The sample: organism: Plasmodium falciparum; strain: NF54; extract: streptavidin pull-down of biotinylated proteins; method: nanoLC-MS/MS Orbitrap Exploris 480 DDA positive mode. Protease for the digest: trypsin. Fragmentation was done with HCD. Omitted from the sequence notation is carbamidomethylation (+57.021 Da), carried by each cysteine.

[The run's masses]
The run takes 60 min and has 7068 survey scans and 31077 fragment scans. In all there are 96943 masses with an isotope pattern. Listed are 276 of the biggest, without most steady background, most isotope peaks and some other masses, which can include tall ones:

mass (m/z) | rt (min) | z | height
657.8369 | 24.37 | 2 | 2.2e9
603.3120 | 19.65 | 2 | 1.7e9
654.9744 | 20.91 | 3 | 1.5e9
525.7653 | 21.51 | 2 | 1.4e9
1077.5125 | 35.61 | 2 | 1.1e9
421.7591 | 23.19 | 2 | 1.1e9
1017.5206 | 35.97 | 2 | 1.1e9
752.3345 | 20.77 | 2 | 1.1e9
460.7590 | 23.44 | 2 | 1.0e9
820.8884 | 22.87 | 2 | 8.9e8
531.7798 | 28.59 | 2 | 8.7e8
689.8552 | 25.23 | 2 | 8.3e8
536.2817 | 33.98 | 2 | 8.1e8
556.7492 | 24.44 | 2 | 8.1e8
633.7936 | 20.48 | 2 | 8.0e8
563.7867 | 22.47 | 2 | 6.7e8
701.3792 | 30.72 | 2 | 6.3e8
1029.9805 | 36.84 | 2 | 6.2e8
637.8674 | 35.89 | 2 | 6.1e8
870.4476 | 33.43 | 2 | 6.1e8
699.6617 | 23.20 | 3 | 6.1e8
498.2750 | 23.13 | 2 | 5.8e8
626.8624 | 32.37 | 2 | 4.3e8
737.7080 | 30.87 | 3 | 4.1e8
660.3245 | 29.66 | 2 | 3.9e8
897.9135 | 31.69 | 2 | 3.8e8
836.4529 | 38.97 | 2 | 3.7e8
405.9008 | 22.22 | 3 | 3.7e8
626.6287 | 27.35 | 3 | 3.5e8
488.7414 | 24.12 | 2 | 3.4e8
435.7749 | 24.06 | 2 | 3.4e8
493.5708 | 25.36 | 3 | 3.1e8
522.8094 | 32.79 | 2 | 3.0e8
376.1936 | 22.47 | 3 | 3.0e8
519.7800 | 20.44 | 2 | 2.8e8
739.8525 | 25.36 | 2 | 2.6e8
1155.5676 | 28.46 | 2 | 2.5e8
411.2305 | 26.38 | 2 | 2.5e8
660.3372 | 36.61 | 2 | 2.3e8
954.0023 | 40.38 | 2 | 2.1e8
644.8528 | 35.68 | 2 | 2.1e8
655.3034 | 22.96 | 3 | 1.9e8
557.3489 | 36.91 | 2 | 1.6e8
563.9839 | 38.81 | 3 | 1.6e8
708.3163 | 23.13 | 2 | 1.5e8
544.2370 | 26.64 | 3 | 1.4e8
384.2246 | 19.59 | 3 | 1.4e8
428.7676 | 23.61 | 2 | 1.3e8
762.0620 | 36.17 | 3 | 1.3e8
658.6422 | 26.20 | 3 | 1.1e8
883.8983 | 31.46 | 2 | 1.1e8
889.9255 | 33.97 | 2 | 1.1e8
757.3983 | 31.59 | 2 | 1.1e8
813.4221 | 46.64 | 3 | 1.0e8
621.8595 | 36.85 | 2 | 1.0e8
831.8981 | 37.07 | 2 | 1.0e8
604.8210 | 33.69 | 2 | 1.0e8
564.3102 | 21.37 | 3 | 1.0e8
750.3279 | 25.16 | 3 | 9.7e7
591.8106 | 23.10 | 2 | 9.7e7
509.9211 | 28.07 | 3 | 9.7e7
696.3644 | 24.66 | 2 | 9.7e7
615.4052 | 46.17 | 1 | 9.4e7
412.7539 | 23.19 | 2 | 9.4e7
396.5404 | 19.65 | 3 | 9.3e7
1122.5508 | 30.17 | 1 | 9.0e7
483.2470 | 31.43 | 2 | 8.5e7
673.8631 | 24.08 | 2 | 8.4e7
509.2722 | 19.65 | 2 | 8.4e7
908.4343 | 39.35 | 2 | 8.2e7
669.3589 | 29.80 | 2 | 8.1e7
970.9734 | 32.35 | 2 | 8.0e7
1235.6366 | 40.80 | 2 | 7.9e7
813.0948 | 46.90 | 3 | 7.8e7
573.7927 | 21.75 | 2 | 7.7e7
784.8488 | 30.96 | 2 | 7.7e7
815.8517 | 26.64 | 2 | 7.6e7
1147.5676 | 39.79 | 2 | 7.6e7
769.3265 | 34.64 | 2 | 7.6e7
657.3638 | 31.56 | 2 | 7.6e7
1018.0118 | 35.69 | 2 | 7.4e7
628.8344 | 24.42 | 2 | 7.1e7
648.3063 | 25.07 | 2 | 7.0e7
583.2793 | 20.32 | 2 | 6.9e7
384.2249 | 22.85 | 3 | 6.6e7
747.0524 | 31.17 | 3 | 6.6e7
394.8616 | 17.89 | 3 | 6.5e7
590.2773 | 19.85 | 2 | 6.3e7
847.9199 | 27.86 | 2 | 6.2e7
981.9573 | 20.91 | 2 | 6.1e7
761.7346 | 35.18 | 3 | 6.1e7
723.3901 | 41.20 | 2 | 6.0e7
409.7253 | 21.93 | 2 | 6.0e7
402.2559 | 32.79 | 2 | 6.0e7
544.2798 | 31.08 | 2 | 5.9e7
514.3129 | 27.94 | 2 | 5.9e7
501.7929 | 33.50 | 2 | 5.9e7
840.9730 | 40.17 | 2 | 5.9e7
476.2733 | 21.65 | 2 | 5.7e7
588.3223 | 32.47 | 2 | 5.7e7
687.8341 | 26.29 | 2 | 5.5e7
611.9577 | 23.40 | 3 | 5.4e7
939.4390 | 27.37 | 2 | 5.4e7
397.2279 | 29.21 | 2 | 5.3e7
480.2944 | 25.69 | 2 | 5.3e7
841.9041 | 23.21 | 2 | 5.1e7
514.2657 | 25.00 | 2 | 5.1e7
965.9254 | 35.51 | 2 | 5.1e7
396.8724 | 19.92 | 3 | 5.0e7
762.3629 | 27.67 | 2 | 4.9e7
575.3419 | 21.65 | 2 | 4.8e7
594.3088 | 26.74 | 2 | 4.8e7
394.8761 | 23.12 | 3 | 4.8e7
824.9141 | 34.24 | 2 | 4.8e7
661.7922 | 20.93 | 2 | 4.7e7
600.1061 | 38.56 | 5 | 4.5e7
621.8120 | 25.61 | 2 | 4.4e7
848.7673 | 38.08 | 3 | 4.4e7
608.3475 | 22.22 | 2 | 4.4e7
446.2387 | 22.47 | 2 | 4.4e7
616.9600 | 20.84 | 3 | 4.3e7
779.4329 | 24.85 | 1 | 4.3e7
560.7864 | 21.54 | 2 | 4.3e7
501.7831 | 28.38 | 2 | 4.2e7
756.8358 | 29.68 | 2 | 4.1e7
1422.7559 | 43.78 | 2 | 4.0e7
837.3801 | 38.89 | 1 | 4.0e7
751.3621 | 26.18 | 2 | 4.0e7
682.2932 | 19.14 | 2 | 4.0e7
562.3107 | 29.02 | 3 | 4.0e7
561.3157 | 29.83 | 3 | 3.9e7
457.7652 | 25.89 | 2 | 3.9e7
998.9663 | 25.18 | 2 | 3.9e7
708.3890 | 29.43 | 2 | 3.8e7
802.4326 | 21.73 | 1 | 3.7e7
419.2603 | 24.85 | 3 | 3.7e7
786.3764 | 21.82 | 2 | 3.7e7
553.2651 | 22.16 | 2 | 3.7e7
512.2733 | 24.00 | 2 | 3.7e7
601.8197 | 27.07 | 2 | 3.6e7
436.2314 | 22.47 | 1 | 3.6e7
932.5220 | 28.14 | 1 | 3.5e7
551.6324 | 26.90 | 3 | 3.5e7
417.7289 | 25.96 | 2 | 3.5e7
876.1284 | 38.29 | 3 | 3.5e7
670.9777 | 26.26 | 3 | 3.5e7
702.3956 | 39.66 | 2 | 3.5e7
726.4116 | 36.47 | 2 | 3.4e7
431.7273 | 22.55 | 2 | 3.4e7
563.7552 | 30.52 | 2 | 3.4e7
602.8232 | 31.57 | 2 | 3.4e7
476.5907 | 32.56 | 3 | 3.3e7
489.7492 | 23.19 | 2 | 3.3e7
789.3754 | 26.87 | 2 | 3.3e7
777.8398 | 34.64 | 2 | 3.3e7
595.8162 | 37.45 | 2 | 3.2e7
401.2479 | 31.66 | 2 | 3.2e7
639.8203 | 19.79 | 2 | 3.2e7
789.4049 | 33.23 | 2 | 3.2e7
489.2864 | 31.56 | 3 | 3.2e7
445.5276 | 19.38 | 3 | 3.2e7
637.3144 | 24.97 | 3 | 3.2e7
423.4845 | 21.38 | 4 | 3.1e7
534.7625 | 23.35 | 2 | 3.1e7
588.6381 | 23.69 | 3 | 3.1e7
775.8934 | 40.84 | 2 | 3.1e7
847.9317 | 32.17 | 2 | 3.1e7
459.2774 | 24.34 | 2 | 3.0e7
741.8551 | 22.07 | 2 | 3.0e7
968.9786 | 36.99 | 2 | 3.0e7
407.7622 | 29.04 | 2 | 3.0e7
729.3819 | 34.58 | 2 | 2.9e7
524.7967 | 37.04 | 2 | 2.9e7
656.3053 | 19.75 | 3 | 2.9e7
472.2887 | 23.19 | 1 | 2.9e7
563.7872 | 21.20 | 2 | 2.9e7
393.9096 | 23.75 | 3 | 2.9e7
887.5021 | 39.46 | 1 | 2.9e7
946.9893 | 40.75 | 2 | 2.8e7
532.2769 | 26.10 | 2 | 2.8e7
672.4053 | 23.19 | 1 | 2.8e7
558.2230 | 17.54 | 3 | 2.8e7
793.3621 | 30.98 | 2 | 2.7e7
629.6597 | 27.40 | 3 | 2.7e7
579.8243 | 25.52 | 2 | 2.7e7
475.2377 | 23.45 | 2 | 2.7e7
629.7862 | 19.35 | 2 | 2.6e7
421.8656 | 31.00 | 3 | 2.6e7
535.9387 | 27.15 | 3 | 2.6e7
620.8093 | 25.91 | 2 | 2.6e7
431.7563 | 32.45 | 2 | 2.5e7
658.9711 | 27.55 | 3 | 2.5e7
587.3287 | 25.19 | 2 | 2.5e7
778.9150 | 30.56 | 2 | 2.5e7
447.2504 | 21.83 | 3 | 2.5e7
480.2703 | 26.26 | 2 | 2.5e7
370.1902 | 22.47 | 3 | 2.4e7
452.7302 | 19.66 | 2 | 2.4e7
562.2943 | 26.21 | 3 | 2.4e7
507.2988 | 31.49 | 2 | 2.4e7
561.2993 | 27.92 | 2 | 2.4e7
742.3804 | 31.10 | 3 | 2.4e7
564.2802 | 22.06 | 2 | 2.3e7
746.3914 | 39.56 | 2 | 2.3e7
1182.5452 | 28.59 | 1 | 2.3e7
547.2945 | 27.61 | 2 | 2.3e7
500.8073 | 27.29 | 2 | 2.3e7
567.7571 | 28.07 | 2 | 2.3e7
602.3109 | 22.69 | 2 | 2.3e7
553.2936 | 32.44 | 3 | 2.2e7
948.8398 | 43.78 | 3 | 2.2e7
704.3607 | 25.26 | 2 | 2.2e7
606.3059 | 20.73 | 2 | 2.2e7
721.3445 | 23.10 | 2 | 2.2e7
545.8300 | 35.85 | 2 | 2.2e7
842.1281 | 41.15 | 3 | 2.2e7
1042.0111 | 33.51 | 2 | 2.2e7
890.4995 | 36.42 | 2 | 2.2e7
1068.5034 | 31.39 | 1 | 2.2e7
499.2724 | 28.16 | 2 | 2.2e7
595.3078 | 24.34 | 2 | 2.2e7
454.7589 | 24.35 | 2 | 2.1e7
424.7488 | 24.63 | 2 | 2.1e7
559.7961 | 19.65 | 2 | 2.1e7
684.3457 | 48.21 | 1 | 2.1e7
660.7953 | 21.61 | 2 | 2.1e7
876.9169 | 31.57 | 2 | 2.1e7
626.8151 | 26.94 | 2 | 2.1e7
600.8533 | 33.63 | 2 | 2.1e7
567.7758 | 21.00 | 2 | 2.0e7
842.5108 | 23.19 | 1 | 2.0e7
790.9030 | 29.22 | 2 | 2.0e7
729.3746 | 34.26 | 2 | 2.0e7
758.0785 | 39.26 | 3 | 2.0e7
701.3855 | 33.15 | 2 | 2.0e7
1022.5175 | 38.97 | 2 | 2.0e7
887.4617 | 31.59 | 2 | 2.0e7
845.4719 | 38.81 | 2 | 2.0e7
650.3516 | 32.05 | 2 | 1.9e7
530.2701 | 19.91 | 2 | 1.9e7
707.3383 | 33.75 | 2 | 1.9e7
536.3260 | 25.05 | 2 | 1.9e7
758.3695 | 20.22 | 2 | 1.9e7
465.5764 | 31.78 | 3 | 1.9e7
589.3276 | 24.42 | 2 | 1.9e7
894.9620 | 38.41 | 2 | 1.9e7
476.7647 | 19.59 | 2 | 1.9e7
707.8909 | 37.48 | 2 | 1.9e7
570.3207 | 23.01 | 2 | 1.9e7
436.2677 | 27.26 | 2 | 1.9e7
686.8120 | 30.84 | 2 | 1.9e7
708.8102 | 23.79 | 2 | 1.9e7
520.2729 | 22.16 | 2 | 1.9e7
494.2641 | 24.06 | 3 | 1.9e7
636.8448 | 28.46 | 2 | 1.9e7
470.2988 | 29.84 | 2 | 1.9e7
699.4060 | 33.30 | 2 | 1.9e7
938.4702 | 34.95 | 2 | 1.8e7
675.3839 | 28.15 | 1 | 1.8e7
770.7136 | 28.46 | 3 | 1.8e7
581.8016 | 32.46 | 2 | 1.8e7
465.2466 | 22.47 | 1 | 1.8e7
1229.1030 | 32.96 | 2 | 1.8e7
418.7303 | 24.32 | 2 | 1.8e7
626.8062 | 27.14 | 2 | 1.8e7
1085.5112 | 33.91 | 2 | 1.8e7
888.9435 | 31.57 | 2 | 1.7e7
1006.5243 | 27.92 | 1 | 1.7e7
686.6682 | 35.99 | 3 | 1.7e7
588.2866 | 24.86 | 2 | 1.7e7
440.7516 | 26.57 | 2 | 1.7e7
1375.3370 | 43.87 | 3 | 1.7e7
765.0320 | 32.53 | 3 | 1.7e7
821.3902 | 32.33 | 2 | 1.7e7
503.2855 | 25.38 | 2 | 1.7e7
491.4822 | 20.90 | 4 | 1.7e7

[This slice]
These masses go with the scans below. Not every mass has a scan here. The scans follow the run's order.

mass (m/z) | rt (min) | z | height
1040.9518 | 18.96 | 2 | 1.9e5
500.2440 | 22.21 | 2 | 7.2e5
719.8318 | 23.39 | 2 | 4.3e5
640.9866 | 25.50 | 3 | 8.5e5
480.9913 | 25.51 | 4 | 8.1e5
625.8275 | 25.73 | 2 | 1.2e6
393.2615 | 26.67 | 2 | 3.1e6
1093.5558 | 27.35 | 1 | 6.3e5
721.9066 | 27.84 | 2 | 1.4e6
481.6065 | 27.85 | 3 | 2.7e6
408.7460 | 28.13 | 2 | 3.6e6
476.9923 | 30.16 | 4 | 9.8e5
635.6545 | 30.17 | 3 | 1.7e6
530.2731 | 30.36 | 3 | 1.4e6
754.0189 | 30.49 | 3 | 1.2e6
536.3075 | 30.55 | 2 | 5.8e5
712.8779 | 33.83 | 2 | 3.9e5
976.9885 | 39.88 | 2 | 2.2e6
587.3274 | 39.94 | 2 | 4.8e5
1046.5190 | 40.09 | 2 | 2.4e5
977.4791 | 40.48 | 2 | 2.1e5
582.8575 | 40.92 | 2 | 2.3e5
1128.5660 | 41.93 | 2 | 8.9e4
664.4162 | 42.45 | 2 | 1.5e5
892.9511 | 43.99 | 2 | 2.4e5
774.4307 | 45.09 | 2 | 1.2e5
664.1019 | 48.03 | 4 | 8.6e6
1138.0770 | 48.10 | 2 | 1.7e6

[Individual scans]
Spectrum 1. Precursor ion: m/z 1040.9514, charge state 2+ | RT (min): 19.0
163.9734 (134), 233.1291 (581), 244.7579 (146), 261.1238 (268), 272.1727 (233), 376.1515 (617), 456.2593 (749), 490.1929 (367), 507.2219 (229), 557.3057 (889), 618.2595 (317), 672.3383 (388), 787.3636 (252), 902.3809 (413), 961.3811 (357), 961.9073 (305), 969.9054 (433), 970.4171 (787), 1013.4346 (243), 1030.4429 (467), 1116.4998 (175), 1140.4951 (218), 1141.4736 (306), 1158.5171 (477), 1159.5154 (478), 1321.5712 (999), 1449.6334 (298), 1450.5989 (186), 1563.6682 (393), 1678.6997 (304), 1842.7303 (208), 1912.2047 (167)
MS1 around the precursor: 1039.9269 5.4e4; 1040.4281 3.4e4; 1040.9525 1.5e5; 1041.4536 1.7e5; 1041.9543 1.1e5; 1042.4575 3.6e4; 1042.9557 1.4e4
Proposed peptides:
1. AAPYDNQYQQDDDTPSPR, probability 0.99
Assigned peaks:
PY-CO internal	233.13
PY internal	261.12
y(2)	272.17
PYD internal	376.15
y(4)	456.26
PYDN internal	490.19
y(9)-NH3 2+	507.22
y(5)	557.31
y(6)	672.34
y(7)	787.36
y(8)	902.38
y(16)-NH3 2+	961.38
y(16) 2+	969.91
y(9)-NH3	1013.43
y(9)	1030.44
y(10)-H2O	1140.50
y(10)-NH3	1141.47
y(10)	1158.52
y(10) iso1	1159.52
y(11)	1321.57
y(12)	1449.63
y(13)	1563.67
y(14)	1678.70

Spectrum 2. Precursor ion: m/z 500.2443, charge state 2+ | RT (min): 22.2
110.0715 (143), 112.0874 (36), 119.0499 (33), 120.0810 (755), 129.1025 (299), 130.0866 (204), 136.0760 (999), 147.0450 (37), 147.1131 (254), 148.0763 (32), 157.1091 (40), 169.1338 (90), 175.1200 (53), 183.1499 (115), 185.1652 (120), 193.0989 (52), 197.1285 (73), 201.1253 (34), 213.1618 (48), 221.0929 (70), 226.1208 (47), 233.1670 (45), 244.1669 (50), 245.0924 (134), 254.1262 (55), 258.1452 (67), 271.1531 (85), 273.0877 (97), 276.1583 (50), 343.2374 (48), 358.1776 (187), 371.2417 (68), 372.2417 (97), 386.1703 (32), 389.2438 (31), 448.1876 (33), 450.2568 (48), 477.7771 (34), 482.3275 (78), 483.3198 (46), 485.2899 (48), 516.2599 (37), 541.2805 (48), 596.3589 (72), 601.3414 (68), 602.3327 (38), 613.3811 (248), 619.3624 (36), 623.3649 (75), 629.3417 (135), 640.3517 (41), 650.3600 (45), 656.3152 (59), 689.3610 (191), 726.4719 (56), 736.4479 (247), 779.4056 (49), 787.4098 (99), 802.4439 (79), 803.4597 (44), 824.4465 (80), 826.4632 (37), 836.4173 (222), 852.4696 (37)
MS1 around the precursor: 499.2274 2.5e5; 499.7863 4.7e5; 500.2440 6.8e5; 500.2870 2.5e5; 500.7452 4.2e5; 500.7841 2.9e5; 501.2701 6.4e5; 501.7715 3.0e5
Proposed peptides:
1. YGENFIEK, probability 0.99
Assigned peaks:
imm F	120.08
y(1)-H2O	129.10
y(1)-NH3	130.09
imm Y	136.08
y(1)	147.11
a(2)	193.10
b(2)	221.09
y(2)-H2O	258.15
y(2)	276.16
y(3)	389.24
GENF internal	448.19
y(5)	650.36
y(6)	779.41
y(7)	836.42

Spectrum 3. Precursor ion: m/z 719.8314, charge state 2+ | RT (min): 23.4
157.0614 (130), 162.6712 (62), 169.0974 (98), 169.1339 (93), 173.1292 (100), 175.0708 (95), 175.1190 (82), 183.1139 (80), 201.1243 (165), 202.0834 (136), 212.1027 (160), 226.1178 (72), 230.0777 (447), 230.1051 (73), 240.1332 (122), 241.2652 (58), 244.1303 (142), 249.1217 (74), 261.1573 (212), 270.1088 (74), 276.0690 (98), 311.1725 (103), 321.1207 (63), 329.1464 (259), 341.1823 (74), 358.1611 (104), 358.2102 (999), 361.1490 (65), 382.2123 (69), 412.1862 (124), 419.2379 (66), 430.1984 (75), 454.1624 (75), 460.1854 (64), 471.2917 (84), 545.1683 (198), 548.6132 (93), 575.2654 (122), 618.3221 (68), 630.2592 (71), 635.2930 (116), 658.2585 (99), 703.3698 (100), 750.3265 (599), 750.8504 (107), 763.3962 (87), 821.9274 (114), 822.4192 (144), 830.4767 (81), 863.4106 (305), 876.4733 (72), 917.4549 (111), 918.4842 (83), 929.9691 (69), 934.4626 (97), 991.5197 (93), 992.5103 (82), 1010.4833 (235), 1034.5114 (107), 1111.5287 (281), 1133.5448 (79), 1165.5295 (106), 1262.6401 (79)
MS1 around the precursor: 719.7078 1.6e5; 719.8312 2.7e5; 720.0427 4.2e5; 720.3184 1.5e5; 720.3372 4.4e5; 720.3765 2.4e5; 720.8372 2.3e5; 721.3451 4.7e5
Proposed peptides:
1. EGTCDIEYIPNK, probability 0.99
Assigned peaks:
y(2)-NH3	244.13
y(2)	261.16
b(3)-H2O	270.11
y(3)-NH3	341.18
DIE internal	358.16
y(3)	358.21
y(4)	471.29
b(5)-H2O	545.17
b(6)-H2O	658.26
y(6)	763.40
y(7)	876.47
y(8)	991.52
y(9)-H2O	1133.54

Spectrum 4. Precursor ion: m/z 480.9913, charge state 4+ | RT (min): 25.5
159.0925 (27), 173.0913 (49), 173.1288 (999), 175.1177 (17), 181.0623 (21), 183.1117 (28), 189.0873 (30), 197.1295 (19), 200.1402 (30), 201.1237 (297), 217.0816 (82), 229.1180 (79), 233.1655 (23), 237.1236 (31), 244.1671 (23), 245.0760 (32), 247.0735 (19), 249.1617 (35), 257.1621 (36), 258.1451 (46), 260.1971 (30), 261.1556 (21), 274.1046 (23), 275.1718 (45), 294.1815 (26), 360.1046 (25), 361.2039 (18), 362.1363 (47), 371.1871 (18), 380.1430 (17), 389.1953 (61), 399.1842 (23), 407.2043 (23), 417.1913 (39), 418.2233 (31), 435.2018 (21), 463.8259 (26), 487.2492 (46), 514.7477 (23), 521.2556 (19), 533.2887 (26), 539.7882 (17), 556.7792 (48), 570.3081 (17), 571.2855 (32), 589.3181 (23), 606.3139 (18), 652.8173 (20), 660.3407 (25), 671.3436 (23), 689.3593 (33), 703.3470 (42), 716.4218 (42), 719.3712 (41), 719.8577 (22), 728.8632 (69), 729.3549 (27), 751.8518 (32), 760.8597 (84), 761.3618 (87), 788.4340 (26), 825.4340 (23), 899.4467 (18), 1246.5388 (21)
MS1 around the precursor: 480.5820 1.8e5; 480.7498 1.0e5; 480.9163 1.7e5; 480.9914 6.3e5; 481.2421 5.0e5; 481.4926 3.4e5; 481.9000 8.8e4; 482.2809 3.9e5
Proposed peptides:
1. SISLDTYIEHM(ox)KPDQK, probability 0.99
Assigned peaks:
a(2)	173.13
b(2)-H2O	183.11
DT-CO internal	189.09
b(2)	201.12
DT internal	217.08
LD internal	229.12
y(2)-H2O	257.16
y(2)-NH3	258.15
y(2)	275.17
DTY-H2O internal	362.14
DTY internal	380.14
y(4)	487.25
y(8) 2+	514.75
y(9) 2+	571.29
y(10) 2+	652.82
y(11)-CH4SO 2+	671.34
y(11) 2+	703.35
y(12)-CH4SO 2+	728.86
y(12)-H2O 2+	751.85
y(12) 2+	760.86
y(12) 2+ iso1	761.36
y(7)	899.45

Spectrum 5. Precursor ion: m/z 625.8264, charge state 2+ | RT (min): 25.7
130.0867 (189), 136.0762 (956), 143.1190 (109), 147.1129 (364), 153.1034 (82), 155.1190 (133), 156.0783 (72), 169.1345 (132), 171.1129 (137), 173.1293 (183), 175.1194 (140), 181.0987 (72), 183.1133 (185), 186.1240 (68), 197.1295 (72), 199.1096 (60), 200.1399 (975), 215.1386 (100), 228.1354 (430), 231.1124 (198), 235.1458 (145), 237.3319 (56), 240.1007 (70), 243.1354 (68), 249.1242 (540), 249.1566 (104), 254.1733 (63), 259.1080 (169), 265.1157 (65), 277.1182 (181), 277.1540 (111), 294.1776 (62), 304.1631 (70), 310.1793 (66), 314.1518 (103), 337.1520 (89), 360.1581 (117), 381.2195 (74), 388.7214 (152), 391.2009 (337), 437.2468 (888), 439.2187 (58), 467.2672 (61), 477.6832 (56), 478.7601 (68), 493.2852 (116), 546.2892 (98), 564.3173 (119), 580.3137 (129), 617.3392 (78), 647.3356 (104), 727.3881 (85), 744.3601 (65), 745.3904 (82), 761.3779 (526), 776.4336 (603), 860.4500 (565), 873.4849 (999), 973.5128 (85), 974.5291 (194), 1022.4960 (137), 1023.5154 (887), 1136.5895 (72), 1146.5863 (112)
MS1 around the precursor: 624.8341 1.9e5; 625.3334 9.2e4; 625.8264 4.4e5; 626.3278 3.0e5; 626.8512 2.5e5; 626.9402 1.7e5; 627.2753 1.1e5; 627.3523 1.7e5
Proposed peptides:
1. NLYVNTLEER, probability 0.99
Assigned peaks:
imm Y	136.08
y(1)	175.12
a(2)	200.14
b(2)	228.14
y(2)	304.16
b(3)	391.20
y(4)	546.29
y(5)	647.34
y(6)-NH3	744.36
y(6)	761.38
y(7)	860.45
y(8)	1023.52
y(9)	1136.59

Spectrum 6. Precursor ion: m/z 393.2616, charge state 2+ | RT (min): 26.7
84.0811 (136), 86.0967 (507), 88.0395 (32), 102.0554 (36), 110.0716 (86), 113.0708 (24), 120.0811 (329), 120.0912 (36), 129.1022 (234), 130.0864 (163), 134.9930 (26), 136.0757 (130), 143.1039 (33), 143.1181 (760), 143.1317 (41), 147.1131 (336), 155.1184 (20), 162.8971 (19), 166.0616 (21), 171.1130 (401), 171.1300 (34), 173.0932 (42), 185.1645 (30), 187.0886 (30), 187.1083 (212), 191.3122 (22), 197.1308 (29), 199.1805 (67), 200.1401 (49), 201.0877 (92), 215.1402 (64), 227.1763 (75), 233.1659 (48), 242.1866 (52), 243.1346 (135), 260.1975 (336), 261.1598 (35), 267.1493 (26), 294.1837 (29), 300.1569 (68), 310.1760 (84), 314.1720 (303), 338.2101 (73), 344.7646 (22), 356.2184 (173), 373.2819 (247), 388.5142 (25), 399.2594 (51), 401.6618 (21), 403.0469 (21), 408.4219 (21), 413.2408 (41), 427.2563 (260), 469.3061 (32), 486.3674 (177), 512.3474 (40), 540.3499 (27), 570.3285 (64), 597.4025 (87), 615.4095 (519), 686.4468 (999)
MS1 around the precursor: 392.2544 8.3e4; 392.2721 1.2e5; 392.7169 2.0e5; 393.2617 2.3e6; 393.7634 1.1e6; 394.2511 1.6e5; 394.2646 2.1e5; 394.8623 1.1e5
Proposed peptides:
1. VAEILLK, probability 0.98
Assigned peaks:
imm K-NH3	84.08
imm L/I	86.10
imm E	102.06
y(1)-H2O	129.10
y(1)-NH3	130.09
a(2)	143.12
y(1)	147.11
b(2)	171.11
AE-CO internal	173.09
IL-CO internal	199.18
AE internal	201.09
EI-CO internal	215.14
IL internal	227.18
y(2)-H2O	242.19
EI internal	243.13
y(2)	260.20
b(3)	300.16
AEI internal	314.17
EIL-H2O internal	338.21
EIL internal	356.22
y(3)	373.28
b(4)	413.24
AEIL internal	427.26
EILL internal	469.31
y(4)	486.37
y(5)-H2O	597.40
y(5)	615.41
y(6)	686.45

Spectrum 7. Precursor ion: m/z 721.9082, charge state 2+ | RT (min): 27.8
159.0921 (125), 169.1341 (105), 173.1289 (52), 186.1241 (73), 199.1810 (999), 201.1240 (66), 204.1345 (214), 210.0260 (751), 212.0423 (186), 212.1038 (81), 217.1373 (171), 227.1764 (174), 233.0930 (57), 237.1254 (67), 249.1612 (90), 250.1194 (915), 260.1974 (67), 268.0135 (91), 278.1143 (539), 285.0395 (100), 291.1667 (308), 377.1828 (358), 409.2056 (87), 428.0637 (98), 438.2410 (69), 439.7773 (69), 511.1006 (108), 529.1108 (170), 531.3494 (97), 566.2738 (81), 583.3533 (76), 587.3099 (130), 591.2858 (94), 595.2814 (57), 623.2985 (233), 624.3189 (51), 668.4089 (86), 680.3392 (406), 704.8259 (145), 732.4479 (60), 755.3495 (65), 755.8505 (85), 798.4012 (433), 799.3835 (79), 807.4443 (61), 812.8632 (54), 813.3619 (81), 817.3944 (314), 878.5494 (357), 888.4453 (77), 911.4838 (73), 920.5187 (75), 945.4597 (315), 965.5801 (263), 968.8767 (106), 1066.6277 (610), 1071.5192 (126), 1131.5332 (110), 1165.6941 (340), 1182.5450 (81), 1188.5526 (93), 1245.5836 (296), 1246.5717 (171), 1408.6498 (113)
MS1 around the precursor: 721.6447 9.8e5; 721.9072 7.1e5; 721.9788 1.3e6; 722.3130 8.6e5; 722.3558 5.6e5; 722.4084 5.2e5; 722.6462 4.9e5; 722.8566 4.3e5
Proposed peptides:
1. NYVTSPLHASLIK, probability 0.99
Assigned peaks:
a(2)	250.12
y(2)	260.20
b(2)	278.11
b(3)	377.18
y(8) 2+	439.78
y(5)	531.35
y(11) 2+	583.35
y(6)	668.41
y(8)	878.55
y(9)	965.58
y(10)	1066.63
y(11)	1165.69

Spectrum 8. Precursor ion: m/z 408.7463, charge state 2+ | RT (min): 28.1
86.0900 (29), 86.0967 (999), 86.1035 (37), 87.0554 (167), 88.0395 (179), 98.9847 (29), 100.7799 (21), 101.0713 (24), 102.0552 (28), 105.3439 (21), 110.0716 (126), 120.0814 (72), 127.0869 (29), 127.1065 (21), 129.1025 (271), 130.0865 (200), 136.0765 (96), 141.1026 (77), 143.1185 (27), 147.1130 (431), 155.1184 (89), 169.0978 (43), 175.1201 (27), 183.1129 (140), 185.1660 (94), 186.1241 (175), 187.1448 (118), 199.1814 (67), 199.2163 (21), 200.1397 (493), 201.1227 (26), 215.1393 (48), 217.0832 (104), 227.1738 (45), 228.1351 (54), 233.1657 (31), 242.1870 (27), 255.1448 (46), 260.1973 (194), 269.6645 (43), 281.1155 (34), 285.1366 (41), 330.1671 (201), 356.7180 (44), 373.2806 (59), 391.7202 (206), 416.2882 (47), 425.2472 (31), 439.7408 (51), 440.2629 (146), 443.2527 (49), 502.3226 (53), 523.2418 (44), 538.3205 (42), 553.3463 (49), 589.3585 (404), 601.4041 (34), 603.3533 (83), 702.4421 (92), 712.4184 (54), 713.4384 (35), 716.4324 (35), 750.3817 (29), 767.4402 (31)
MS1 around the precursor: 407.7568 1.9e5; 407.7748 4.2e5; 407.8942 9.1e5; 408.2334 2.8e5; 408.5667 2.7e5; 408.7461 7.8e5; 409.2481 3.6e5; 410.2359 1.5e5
Proposed peptides:
1. NLSELLK, probability 0.45
2. NISEILK, probability 0.45
Assigned peaks, assuming the first:
imm L/I	86.10
a(1)	87.06
imm E	102.06
y(1)-H2O	129.10
y(1)-NH3	130.09
y(1)	147.11
LS-H2O internal	183.11
LL-CO internal	199.18
a(2)	200.14
LS internal	201.12
SE internal	217.08
LL internal	227.17
b(2)	228.14
y(2)-H2O	242.19
y(2)	260.20
LSE internal	330.17
y(3)	373.28
LSEL internal	443.25
y(4)	502.32
y(5)	589.36
y(6)	702.44

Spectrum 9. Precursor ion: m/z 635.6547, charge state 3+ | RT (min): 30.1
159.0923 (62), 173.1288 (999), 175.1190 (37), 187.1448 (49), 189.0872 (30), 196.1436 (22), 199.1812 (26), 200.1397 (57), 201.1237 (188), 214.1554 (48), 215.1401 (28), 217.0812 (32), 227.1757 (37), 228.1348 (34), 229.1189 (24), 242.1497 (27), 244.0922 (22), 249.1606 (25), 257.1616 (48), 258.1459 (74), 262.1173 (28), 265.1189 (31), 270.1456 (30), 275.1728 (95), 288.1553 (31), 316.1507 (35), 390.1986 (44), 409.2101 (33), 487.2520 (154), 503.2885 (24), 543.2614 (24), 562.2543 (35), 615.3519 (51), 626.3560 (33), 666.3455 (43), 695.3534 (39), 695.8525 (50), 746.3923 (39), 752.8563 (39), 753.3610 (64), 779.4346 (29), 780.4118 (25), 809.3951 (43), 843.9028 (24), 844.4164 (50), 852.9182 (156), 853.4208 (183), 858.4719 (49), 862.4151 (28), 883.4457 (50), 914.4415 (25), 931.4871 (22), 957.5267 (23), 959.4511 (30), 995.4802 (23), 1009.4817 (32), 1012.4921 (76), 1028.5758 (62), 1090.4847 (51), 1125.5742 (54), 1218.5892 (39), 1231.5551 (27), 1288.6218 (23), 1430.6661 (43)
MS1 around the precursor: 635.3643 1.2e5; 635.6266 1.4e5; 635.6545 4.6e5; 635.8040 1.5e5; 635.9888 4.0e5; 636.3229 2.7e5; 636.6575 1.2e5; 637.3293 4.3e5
Relative to scan 4, this peptide measures about 15.99 Da lighter. Shared peaks include scan 4's b(2), y(2) and y(4). Shifted by that mass, divided by the ion's charge: that scan's y(7) to 883.45, y(11) 2+ to 695.35, y(12) 2+ to 752.86.
Proposed peptides:
1. SISLDTYIEHMKPDQK, probability 0.99
Assigned peaks:
a(2)	173.13
DT-CO internal	189.09
b(2)	201.12
DT internal	217.08
LD internal	229.12
DQ internal	244.09
y(2)-H2O	257.16
y(2)-NH3	258.15
TY internal	265.12
b(3)-H2O	270.15
y(2)	275.17
b(3)	288.16
SLD internal	316.15
y(3)	390.20
y(4)	487.25
YIEH internal	543.26
y(5)	615.35
y(11) 2+	695.35
y(11) 2+ iso1	695.85
y(6)	746.39
y(12) 2+	752.86
y(12) 2+ iso1	753.36
y(13) 2+	809.40
y(14)-H2O 2+	843.90
y(14)-NH3 2+	844.42
y(14) 2+	852.92
y(14) 2+ iso1	853.42
y(7)	883.45
y(8)	1012.49
y(9)	1125.57
y(10)	1288.62

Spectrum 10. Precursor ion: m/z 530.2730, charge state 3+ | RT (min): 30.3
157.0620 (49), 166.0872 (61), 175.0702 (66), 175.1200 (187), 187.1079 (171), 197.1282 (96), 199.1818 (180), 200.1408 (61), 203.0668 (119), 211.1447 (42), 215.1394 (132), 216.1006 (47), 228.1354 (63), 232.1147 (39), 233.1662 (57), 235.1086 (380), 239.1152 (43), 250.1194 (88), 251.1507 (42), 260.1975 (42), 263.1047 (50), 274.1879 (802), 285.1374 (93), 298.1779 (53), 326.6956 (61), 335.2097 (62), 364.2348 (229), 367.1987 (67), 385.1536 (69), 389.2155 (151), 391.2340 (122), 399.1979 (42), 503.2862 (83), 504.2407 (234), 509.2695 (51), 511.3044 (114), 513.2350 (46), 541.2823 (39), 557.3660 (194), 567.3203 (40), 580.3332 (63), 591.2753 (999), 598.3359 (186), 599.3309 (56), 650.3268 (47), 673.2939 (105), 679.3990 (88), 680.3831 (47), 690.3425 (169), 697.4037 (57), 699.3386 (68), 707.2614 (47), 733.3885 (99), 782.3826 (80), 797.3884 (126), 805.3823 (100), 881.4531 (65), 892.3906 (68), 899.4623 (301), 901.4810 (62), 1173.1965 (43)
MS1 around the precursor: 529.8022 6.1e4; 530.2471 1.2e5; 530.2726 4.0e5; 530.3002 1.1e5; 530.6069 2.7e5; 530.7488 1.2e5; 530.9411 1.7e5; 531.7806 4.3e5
Proposed peptides:
1. LLHFSVSDVSDDVR, probability 0.99
Assigned peaks:
SD-CO internal	175.07
y(1)	175.12
SV internal	187.11
a(2)	199.18
SD internal	203.07
FS internal	235.11
LH internal	251.15
y(2)	274.19
HF internal	285.14
b(3)	364.23
y(3)	389.22
y(4)	504.24
b(4)	511.30
y(5)	591.28
b(5)	598.34
b(6)-H2O	679.40
y(6)	690.34
b(6)	697.40
b(8)-H2O	881.45
b(8)	899.46

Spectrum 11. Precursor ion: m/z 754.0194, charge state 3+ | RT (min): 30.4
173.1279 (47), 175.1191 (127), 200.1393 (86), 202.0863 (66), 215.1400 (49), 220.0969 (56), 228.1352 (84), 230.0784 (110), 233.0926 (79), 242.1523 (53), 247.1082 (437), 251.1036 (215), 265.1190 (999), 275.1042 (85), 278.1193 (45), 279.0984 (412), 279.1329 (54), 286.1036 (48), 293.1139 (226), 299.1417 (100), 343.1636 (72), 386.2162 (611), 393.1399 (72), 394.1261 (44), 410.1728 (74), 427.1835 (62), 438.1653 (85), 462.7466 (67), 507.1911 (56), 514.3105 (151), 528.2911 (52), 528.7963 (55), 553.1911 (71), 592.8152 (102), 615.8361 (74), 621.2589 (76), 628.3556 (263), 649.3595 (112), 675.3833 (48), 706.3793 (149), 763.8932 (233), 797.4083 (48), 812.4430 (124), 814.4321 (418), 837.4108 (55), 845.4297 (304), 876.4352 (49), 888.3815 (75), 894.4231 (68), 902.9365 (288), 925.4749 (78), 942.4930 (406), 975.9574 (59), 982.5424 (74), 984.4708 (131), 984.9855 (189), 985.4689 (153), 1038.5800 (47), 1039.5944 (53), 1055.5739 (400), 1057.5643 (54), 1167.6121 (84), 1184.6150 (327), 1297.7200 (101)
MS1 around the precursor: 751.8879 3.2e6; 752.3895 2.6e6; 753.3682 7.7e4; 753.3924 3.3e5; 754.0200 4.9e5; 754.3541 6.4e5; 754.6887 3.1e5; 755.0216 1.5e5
Proposed peptides:
1. EYYDYDNLELQWNKPNR, probability 0.99
Assigned peaks:
y(1)	175.12
NL-CO internal	200.14
NL internal	228.14
DN internal	230.08
LQ internal	242.15
YD-CO internal	251.10
a(2)	265.12
b(2)-H2O	275.10
YD internal	279.10
b(2)	293.11
DNL internal	343.16
y(3)	386.22
YDN internal	393.14
DYD internal	394.13
b(3)-H2O	438.17
y(4)	514.31
y(8) 2+	528.29
y(8) 2+ iso1	528.80
b(4)-H2O	553.19
y(9) 2+	592.82
y(5)	628.36
y(10) 2+	649.36
y(11) 2+	706.38
y(12) 2+	763.89
y(6)-NH3	797.41
y(6)	814.43
y(13) 2+	845.43
y(14)-NH3 2+	894.42
y(14) 2+	902.94
y(7)-NH3	925.47
y(7)	942.49
y(15)-NH3 2+	975.96
y(15) 2+	984.47
y(8)	1055.57
y(9)	1184.62
y(10)	1297.72

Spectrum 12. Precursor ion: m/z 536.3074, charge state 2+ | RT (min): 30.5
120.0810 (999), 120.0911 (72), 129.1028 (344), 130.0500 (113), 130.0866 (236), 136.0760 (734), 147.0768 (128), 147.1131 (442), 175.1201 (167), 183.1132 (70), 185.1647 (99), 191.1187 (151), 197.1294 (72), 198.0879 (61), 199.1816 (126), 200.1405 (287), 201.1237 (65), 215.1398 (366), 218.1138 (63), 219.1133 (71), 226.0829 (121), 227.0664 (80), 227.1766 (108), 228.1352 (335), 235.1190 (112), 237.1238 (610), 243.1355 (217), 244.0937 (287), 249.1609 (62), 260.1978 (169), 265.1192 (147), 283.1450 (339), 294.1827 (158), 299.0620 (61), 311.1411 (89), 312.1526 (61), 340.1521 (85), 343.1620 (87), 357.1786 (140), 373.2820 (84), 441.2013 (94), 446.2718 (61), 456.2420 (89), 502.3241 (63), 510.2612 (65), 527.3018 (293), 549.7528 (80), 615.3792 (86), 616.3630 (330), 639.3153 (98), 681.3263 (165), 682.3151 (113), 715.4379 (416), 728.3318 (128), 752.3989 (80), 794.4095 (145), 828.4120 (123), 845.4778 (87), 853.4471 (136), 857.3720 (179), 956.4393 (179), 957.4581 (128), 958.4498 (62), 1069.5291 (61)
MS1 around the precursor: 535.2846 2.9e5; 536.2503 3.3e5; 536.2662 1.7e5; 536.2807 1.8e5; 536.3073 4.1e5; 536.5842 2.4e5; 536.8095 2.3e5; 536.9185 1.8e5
Proposed peptides:
1. QDIVNEIIK, probability 0.99
Assigned peaks:
y(1)-H2O	129.10
y(1)-NH3	130.09
y(1)	147.11
b(2)-H2O	226.08
b(2)-NH3	227.07
b(2)	244.09
y(2)	260.20
b(3)-NH3	340.15
VNE internal	343.16
b(3)	357.18
y(3)	373.28
b(4)	456.24
y(4)	502.32
p-H2O 2+	527.30
y(5)	616.36
b(6)-H2O	681.33
y(6)	715.44
b(7)-H2O	794.41

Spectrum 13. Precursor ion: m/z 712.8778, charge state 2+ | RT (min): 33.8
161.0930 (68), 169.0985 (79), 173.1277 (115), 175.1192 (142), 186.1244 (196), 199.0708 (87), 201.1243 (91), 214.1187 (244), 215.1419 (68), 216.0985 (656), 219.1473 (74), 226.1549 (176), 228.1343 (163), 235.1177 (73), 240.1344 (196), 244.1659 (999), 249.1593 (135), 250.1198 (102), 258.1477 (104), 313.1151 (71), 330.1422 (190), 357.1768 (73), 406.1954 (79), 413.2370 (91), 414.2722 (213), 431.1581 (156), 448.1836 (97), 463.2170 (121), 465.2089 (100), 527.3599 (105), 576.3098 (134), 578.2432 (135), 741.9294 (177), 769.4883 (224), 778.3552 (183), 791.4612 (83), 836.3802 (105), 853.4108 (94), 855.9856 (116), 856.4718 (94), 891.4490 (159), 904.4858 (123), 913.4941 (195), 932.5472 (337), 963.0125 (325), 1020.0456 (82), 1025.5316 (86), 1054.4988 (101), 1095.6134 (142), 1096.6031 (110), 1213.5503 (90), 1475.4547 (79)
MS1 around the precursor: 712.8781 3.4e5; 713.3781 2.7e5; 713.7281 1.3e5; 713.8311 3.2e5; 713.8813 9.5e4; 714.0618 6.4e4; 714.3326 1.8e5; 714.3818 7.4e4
Proposed peptides:
1. TNNYYEILGIPK, probability 0.99
Assigned peaks:
b(2)-NH3	199.07
b(2)	216.10
y(2)-H2O	226.15
y(2)	244.17
b(3)-NH3	313.12
b(3)	330.14
YEI internal	406.20
y(4)	414.27
y(5)	527.36
y(7)	769.49
y(8)	932.55
y(9)	1095.61

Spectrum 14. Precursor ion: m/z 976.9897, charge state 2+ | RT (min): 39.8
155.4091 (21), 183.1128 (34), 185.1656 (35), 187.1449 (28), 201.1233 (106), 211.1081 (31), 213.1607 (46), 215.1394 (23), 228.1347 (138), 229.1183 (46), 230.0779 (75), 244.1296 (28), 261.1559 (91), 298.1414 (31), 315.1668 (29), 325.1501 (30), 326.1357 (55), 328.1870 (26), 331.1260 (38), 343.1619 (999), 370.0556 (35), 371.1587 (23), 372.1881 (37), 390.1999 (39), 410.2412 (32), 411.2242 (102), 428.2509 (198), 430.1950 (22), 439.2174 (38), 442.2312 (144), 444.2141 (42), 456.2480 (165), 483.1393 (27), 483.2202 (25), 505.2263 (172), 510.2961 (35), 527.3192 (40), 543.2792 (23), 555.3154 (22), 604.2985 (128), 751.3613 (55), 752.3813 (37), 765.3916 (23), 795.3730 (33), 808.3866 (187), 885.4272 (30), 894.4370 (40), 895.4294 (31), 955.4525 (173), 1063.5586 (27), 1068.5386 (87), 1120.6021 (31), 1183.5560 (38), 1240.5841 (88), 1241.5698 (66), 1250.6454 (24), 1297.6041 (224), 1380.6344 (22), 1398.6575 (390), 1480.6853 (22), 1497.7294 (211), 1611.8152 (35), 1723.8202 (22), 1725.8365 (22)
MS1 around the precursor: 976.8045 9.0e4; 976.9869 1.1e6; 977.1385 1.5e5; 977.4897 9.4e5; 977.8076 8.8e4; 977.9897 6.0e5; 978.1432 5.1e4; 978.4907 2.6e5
Proposed peptides:
1. LNDIVTGGDIFGFVDENK, probability 0.99
Assigned peaks:
VT-H2O internal	183.11
IV-CO internal	185.17
VT internal	201.12
b(2)-NH3	211.11
IV internal	213.16
b(2)	228.13
DI internal	229.12
ND internal	230.08
y(2)-NH3	244.13
y(2)	261.16
a(3)	315.17
b(3)-H2O	325.15
b(3)-NH3	326.14
DIV internal	328.19
TGGD internal	331.13
b(3)	343.16
y(3)-H2O	372.19
y(3)	390.20
a(4)	428.25
b(4)-NH3	439.22
NDIV internal	442.23
b(4)	456.25
y(4)	505.23
a(5)	527.32
b(5)	555.32
y(5)	604.30
y(6)	751.36
y(7)	808.39
b(9)	885.43
y(8)	955.45
y(9)	1068.54
y(10)	1183.56
y(11)	1240.58
y(12)	1297.60
y(13)-H2O	1380.63
y(13)	1398.66
y(14)-NH3	1480.69
y(14)	1497.73
y(16)	1725.84

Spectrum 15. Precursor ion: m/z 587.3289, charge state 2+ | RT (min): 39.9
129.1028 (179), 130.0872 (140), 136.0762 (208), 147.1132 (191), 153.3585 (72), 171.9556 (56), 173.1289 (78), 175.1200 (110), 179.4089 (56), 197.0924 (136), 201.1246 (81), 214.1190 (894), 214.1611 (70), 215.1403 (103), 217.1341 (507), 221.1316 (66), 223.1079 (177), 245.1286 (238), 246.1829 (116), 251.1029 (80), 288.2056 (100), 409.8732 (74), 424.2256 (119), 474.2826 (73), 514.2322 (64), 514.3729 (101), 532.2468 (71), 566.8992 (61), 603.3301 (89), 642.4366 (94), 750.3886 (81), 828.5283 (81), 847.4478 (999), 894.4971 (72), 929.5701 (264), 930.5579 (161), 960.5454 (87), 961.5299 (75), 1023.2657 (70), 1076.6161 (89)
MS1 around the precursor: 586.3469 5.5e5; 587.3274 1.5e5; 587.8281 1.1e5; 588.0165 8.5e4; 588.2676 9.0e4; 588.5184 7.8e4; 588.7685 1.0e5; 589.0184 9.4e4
Proposed peptides:
1. VNIPFEWLR, probability 0.99
Assigned peaks:
y(1)	175.12
b(2)-NH3	197.09
b(2)	214.12
PF-CO internal	217.13
PF internal	245.13
y(2)	288.21
y(6) 2+	424.23
y(3)	474.28
y(4)	603.33
y(5)	750.39
y(6)	847.45
y(7)	960.55

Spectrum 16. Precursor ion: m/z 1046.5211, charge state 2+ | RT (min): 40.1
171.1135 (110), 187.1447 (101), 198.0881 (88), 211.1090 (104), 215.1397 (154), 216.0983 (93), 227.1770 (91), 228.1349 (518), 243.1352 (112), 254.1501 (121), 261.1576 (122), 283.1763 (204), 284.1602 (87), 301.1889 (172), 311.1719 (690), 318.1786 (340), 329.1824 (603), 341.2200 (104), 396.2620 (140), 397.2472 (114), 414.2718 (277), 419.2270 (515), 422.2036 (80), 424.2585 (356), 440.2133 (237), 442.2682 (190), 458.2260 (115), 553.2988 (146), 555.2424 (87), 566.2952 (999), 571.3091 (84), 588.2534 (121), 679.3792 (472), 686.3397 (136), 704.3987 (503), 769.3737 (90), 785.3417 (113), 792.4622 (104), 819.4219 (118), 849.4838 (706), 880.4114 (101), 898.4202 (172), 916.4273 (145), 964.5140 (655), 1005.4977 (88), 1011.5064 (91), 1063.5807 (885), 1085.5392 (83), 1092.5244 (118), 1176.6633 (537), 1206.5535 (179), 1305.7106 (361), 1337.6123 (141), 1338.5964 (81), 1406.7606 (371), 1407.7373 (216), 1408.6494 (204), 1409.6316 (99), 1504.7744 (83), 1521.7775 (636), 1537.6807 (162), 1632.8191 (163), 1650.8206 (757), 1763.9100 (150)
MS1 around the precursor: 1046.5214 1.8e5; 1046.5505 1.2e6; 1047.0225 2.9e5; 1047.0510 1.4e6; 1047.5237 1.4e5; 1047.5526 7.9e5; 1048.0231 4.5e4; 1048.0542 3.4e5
Proposed peptides:
1. VQLTLEAMNSADDPLEAFK, probability 0.99
Assigned peaks:
b(2)-NH3	211.11
b(2)	228.13
b(3)	341.22
a(4)	414.27
b(4)-H2O	424.26
b(4)	442.27
y(6)	704.40
y(7)	819.42
y(9)	1005.50
y(10)	1092.52
y(11)	1206.55
y(12)	1337.61
y(13)	1408.65
y(14)	1537.68

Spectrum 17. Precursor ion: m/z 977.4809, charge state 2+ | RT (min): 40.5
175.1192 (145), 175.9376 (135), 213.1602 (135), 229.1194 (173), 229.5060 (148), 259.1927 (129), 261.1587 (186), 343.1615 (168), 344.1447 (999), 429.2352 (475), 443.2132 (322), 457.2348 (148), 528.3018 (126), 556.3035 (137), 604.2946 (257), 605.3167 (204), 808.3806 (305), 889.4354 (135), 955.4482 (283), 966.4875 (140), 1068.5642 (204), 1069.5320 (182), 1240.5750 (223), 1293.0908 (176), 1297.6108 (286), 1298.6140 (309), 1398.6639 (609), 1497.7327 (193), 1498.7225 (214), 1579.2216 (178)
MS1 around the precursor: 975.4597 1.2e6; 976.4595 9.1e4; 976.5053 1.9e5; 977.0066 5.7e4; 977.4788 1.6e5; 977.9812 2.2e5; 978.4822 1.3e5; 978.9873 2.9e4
Relative to scan 14, the neutral mass is about 0.98 Da heavier. Shared peaks include scan 14's y(2), y(5), y(7), y(8), y(11), y(12), y(13) and y(14). Moved by the same mass: that scan's b(2) to 229.12, b(3) to 344.14, b(4) to 457.23, b(5) to 556.30.
Proposed peptides:
1. LN(deam)DIVTGGDIFGFVDENK, probability 0.95
Assigned peaks:
IV internal	213.16
b(2)	229.12
y(2)	261.16
GGDI internal	343.16
b(3)	344.14
a(4)	429.24
N(deam)DIV internal	443.21
b(4)	457.23
a(5)	528.30
b(5)	556.30
y(5)	604.29
y(7)	808.38
y(8)	955.45
y(11)	1240.58
y(12)	1297.61
y(12) iso1	1298.61
y(13)	1398.66
y(14)	1497.73

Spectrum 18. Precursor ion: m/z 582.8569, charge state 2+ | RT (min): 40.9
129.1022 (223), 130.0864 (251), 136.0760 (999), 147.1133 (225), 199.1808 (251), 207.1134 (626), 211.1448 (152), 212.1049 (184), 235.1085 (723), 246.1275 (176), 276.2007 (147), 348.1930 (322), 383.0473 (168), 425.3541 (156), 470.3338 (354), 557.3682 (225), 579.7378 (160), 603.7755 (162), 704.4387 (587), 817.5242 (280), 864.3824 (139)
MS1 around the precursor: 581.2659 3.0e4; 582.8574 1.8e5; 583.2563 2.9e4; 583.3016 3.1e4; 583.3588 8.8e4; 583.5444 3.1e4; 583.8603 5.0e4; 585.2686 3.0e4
Proposed peptides:
1. YALIFSPILK, probability 0.99
Assigned peaks:
y(1)-H2O	129.10
y(1)-NH3	130.09
imm Y	136.08
y(1)	147.11
a(2)	207.11
PI internal	211.14
b(2)	235.11
b(3)	348.19
y(4)	470.33
y(5)	557.37
y(6)	704.44
y(7)	817.52

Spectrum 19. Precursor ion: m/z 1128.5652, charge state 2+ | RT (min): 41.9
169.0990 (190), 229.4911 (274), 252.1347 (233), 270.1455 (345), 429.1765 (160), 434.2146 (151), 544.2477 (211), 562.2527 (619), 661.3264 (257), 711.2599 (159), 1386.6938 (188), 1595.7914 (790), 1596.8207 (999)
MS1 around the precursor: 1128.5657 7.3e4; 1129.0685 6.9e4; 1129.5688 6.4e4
Proposed peptides:
1. PATYEVPLSLSLEELYSGCK, probability 0.60
2. another sequence or form, probability 0.40
Assigned peaks:
b(2)	169.10
b(3)-H2O	252.13
b(3)	270.15
b(5)-H2O	544.25
b(5)	562.25
b(6)	661.33
y(14)	1595.79

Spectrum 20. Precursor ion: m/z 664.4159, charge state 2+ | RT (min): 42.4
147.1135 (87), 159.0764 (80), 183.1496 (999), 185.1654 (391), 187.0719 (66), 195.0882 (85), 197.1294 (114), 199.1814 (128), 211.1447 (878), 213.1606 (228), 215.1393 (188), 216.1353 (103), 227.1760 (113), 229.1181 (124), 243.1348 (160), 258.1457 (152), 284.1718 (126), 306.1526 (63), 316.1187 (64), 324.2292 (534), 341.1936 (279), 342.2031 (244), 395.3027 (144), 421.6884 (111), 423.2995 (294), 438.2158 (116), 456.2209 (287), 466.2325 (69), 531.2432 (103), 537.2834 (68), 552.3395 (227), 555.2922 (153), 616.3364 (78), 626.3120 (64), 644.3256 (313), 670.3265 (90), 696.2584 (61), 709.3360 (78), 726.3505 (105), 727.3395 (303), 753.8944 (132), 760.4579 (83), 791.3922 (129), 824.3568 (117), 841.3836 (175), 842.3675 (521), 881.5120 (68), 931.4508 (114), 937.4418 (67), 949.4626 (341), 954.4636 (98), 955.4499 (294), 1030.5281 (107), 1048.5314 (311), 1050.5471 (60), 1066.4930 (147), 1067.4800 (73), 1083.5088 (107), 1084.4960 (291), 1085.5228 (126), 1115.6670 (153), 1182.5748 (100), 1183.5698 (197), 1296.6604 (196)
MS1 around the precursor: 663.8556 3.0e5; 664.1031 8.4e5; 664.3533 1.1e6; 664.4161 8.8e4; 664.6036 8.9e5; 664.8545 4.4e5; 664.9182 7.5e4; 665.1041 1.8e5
Proposed peptides:
1. IVELINIVSSIK, probability 0.30
2. another sequence or form, probability 0.70
Assigned peaks:
y(1)	147.11
a(2)	185.17
b(2)	213.16
b(3)	342.20
y(7)	760.46
y(10)	1115.67

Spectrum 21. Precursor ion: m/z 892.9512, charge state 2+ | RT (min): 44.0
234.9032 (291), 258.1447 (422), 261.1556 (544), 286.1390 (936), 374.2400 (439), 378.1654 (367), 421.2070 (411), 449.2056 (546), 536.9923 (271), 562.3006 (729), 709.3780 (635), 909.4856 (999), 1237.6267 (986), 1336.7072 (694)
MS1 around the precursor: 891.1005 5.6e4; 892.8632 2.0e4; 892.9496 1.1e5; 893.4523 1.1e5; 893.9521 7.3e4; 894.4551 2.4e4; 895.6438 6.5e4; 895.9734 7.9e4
Proposed peptides:
1. N(deam)GLYVDNVSIFGMLNK, probability 0.90
Assigned peaks:
a(3)	258.14
y(2)	261.16
b(3)	286.14
y(3)	374.24
YVD internal	378.17
a(4)	421.21
b(4)	449.21
y(5)	562.30
y(6)	709.38
y(8)	909.49
y(11)	1237.63
y(12)	1336.71

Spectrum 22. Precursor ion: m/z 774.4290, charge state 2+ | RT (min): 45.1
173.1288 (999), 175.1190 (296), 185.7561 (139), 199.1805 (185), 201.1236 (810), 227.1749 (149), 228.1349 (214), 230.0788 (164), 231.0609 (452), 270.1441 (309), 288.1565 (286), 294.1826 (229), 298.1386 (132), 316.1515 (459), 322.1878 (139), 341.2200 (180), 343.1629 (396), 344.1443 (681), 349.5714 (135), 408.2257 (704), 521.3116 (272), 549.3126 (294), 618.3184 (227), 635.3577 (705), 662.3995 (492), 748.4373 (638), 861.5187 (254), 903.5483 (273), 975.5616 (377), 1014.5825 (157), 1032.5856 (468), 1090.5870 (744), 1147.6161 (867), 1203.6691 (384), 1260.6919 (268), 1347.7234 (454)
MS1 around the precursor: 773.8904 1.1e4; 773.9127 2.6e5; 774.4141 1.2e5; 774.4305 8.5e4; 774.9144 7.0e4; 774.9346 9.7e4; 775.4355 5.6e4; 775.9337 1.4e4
Proposed peptides:
1. SLSLDEQIINLFR, probability 0.99
Assigned peaks:
a(2)	173.13
y(1)	175.12
II-CO internal	199.18
b(2)	201.12
II internal	227.17
IN internal	228.13
b(3)-H2O	270.14
b(3)	288.16
SLD-H2O internal	298.14
SLD internal	316.15
y(2)	322.19
IIN internal	341.22
y(4)	549.31
y(5)	662.40
y(7)	903.55
y(8)-H2O	1014.58
y(8)	1032.59
y(9)	1147.62
y(10)	1260.69
y(11)	1347.72

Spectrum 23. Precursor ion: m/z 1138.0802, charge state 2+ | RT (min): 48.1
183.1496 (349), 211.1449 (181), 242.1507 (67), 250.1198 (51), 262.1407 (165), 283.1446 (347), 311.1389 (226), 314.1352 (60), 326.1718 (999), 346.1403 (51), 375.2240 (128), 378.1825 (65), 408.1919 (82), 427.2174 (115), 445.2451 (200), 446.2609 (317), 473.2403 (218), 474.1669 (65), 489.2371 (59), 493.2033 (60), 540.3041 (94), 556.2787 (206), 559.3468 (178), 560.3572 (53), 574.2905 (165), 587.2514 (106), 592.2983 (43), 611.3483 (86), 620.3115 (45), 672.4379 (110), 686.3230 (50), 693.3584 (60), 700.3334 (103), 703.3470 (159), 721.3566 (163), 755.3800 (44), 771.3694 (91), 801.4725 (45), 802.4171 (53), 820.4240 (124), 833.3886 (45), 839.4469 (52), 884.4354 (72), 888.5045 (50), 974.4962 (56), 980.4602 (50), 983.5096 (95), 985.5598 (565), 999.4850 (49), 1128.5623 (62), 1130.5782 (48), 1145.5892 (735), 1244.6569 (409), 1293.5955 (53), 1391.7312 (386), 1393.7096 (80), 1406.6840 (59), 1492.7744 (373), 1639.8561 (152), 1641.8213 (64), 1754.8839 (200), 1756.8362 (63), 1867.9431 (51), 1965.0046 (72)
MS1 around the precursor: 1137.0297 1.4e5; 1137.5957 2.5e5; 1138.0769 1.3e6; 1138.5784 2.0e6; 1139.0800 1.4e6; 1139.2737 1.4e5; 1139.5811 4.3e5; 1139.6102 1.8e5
Proposed peptides:
1. FYPLDFTFVCPSEIIALDK, probability 0.99
Assigned peaks:
PL-CO internal	183.15
PL internal	211.14
y(2)	262.14
a(2)	283.14
b(2)	311.14
PSE internal	314.14
PLD internal	326.17
y(3)	375.22
b(3)	408.19
PSEI internal	427.22
y(4)	446.26
PLDF internal	473.24
CPSE internal	474.17
YPLD internal	489.24
PSEII internal	540.30
y(5)	559.35
PLDFT internal	574.29
y(6)	672.44
PLDFTF internal	721.36
y(7)	801.47
y(14) 2+	820.42
y(8)	888.50
y(17)-NH3 2+	974.50
y(9)	985.56
y(10)-NH3	1128.56
y(10)	1145.59
y(11)	1244.66
y(12)	1391.73
y(13)	1492.77
y(14)	1639.86
y(15)	1754.88
y(16)	1867.94
y(17)	1965.00

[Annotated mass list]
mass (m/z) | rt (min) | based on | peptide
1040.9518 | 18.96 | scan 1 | AAPYDNQYQQDDDTPSPR
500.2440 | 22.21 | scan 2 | YGENFIEK
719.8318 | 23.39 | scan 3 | EGTCDIEYIPNK
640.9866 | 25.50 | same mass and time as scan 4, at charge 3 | SISLDTYIEHM(ox)KPDQK
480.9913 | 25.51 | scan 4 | SISLDTYIEHM(ox)KPDQK
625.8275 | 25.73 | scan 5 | NLYVNTLEER
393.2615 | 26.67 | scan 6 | VAEILLK
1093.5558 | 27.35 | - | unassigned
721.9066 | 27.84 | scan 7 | NYVTSPLHASLIK
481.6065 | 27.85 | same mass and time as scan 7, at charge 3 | NYVTSPLHASLIK
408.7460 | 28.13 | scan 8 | NLSELLK (I or L uncertain)
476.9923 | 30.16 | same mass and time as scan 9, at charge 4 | SISLDTYIEHMKPDQK
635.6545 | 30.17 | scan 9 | SISLDTYIEHMKPDQK
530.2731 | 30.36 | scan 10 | LLHFSVSDVSDDVR
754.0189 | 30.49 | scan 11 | EYYDYDNLELQWNKPNR
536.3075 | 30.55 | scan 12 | QDIVNEIIK
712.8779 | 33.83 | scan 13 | TNNYYEILGIPK
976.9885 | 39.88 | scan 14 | LNDIVTGGDIFGFVDENK
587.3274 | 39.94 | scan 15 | VNIPFEWLR
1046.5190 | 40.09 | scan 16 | VQLTLEAMNSADDPLEAFK
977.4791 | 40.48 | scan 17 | LN(deam)DIVTGGDIFGFVDENK
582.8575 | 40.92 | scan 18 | YALIFSPILK
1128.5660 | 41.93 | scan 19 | PATYEVPLSLSLEELYSGCK (uncertain)
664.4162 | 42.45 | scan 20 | IVELINIVSSIK (only a guess)
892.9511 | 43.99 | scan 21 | N(deam)GLYVDNVSIFGMLNK
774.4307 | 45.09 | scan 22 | SLSLDEQIINLFR
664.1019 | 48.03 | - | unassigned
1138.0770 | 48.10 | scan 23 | FYPLDFTFVCPSEIIALDK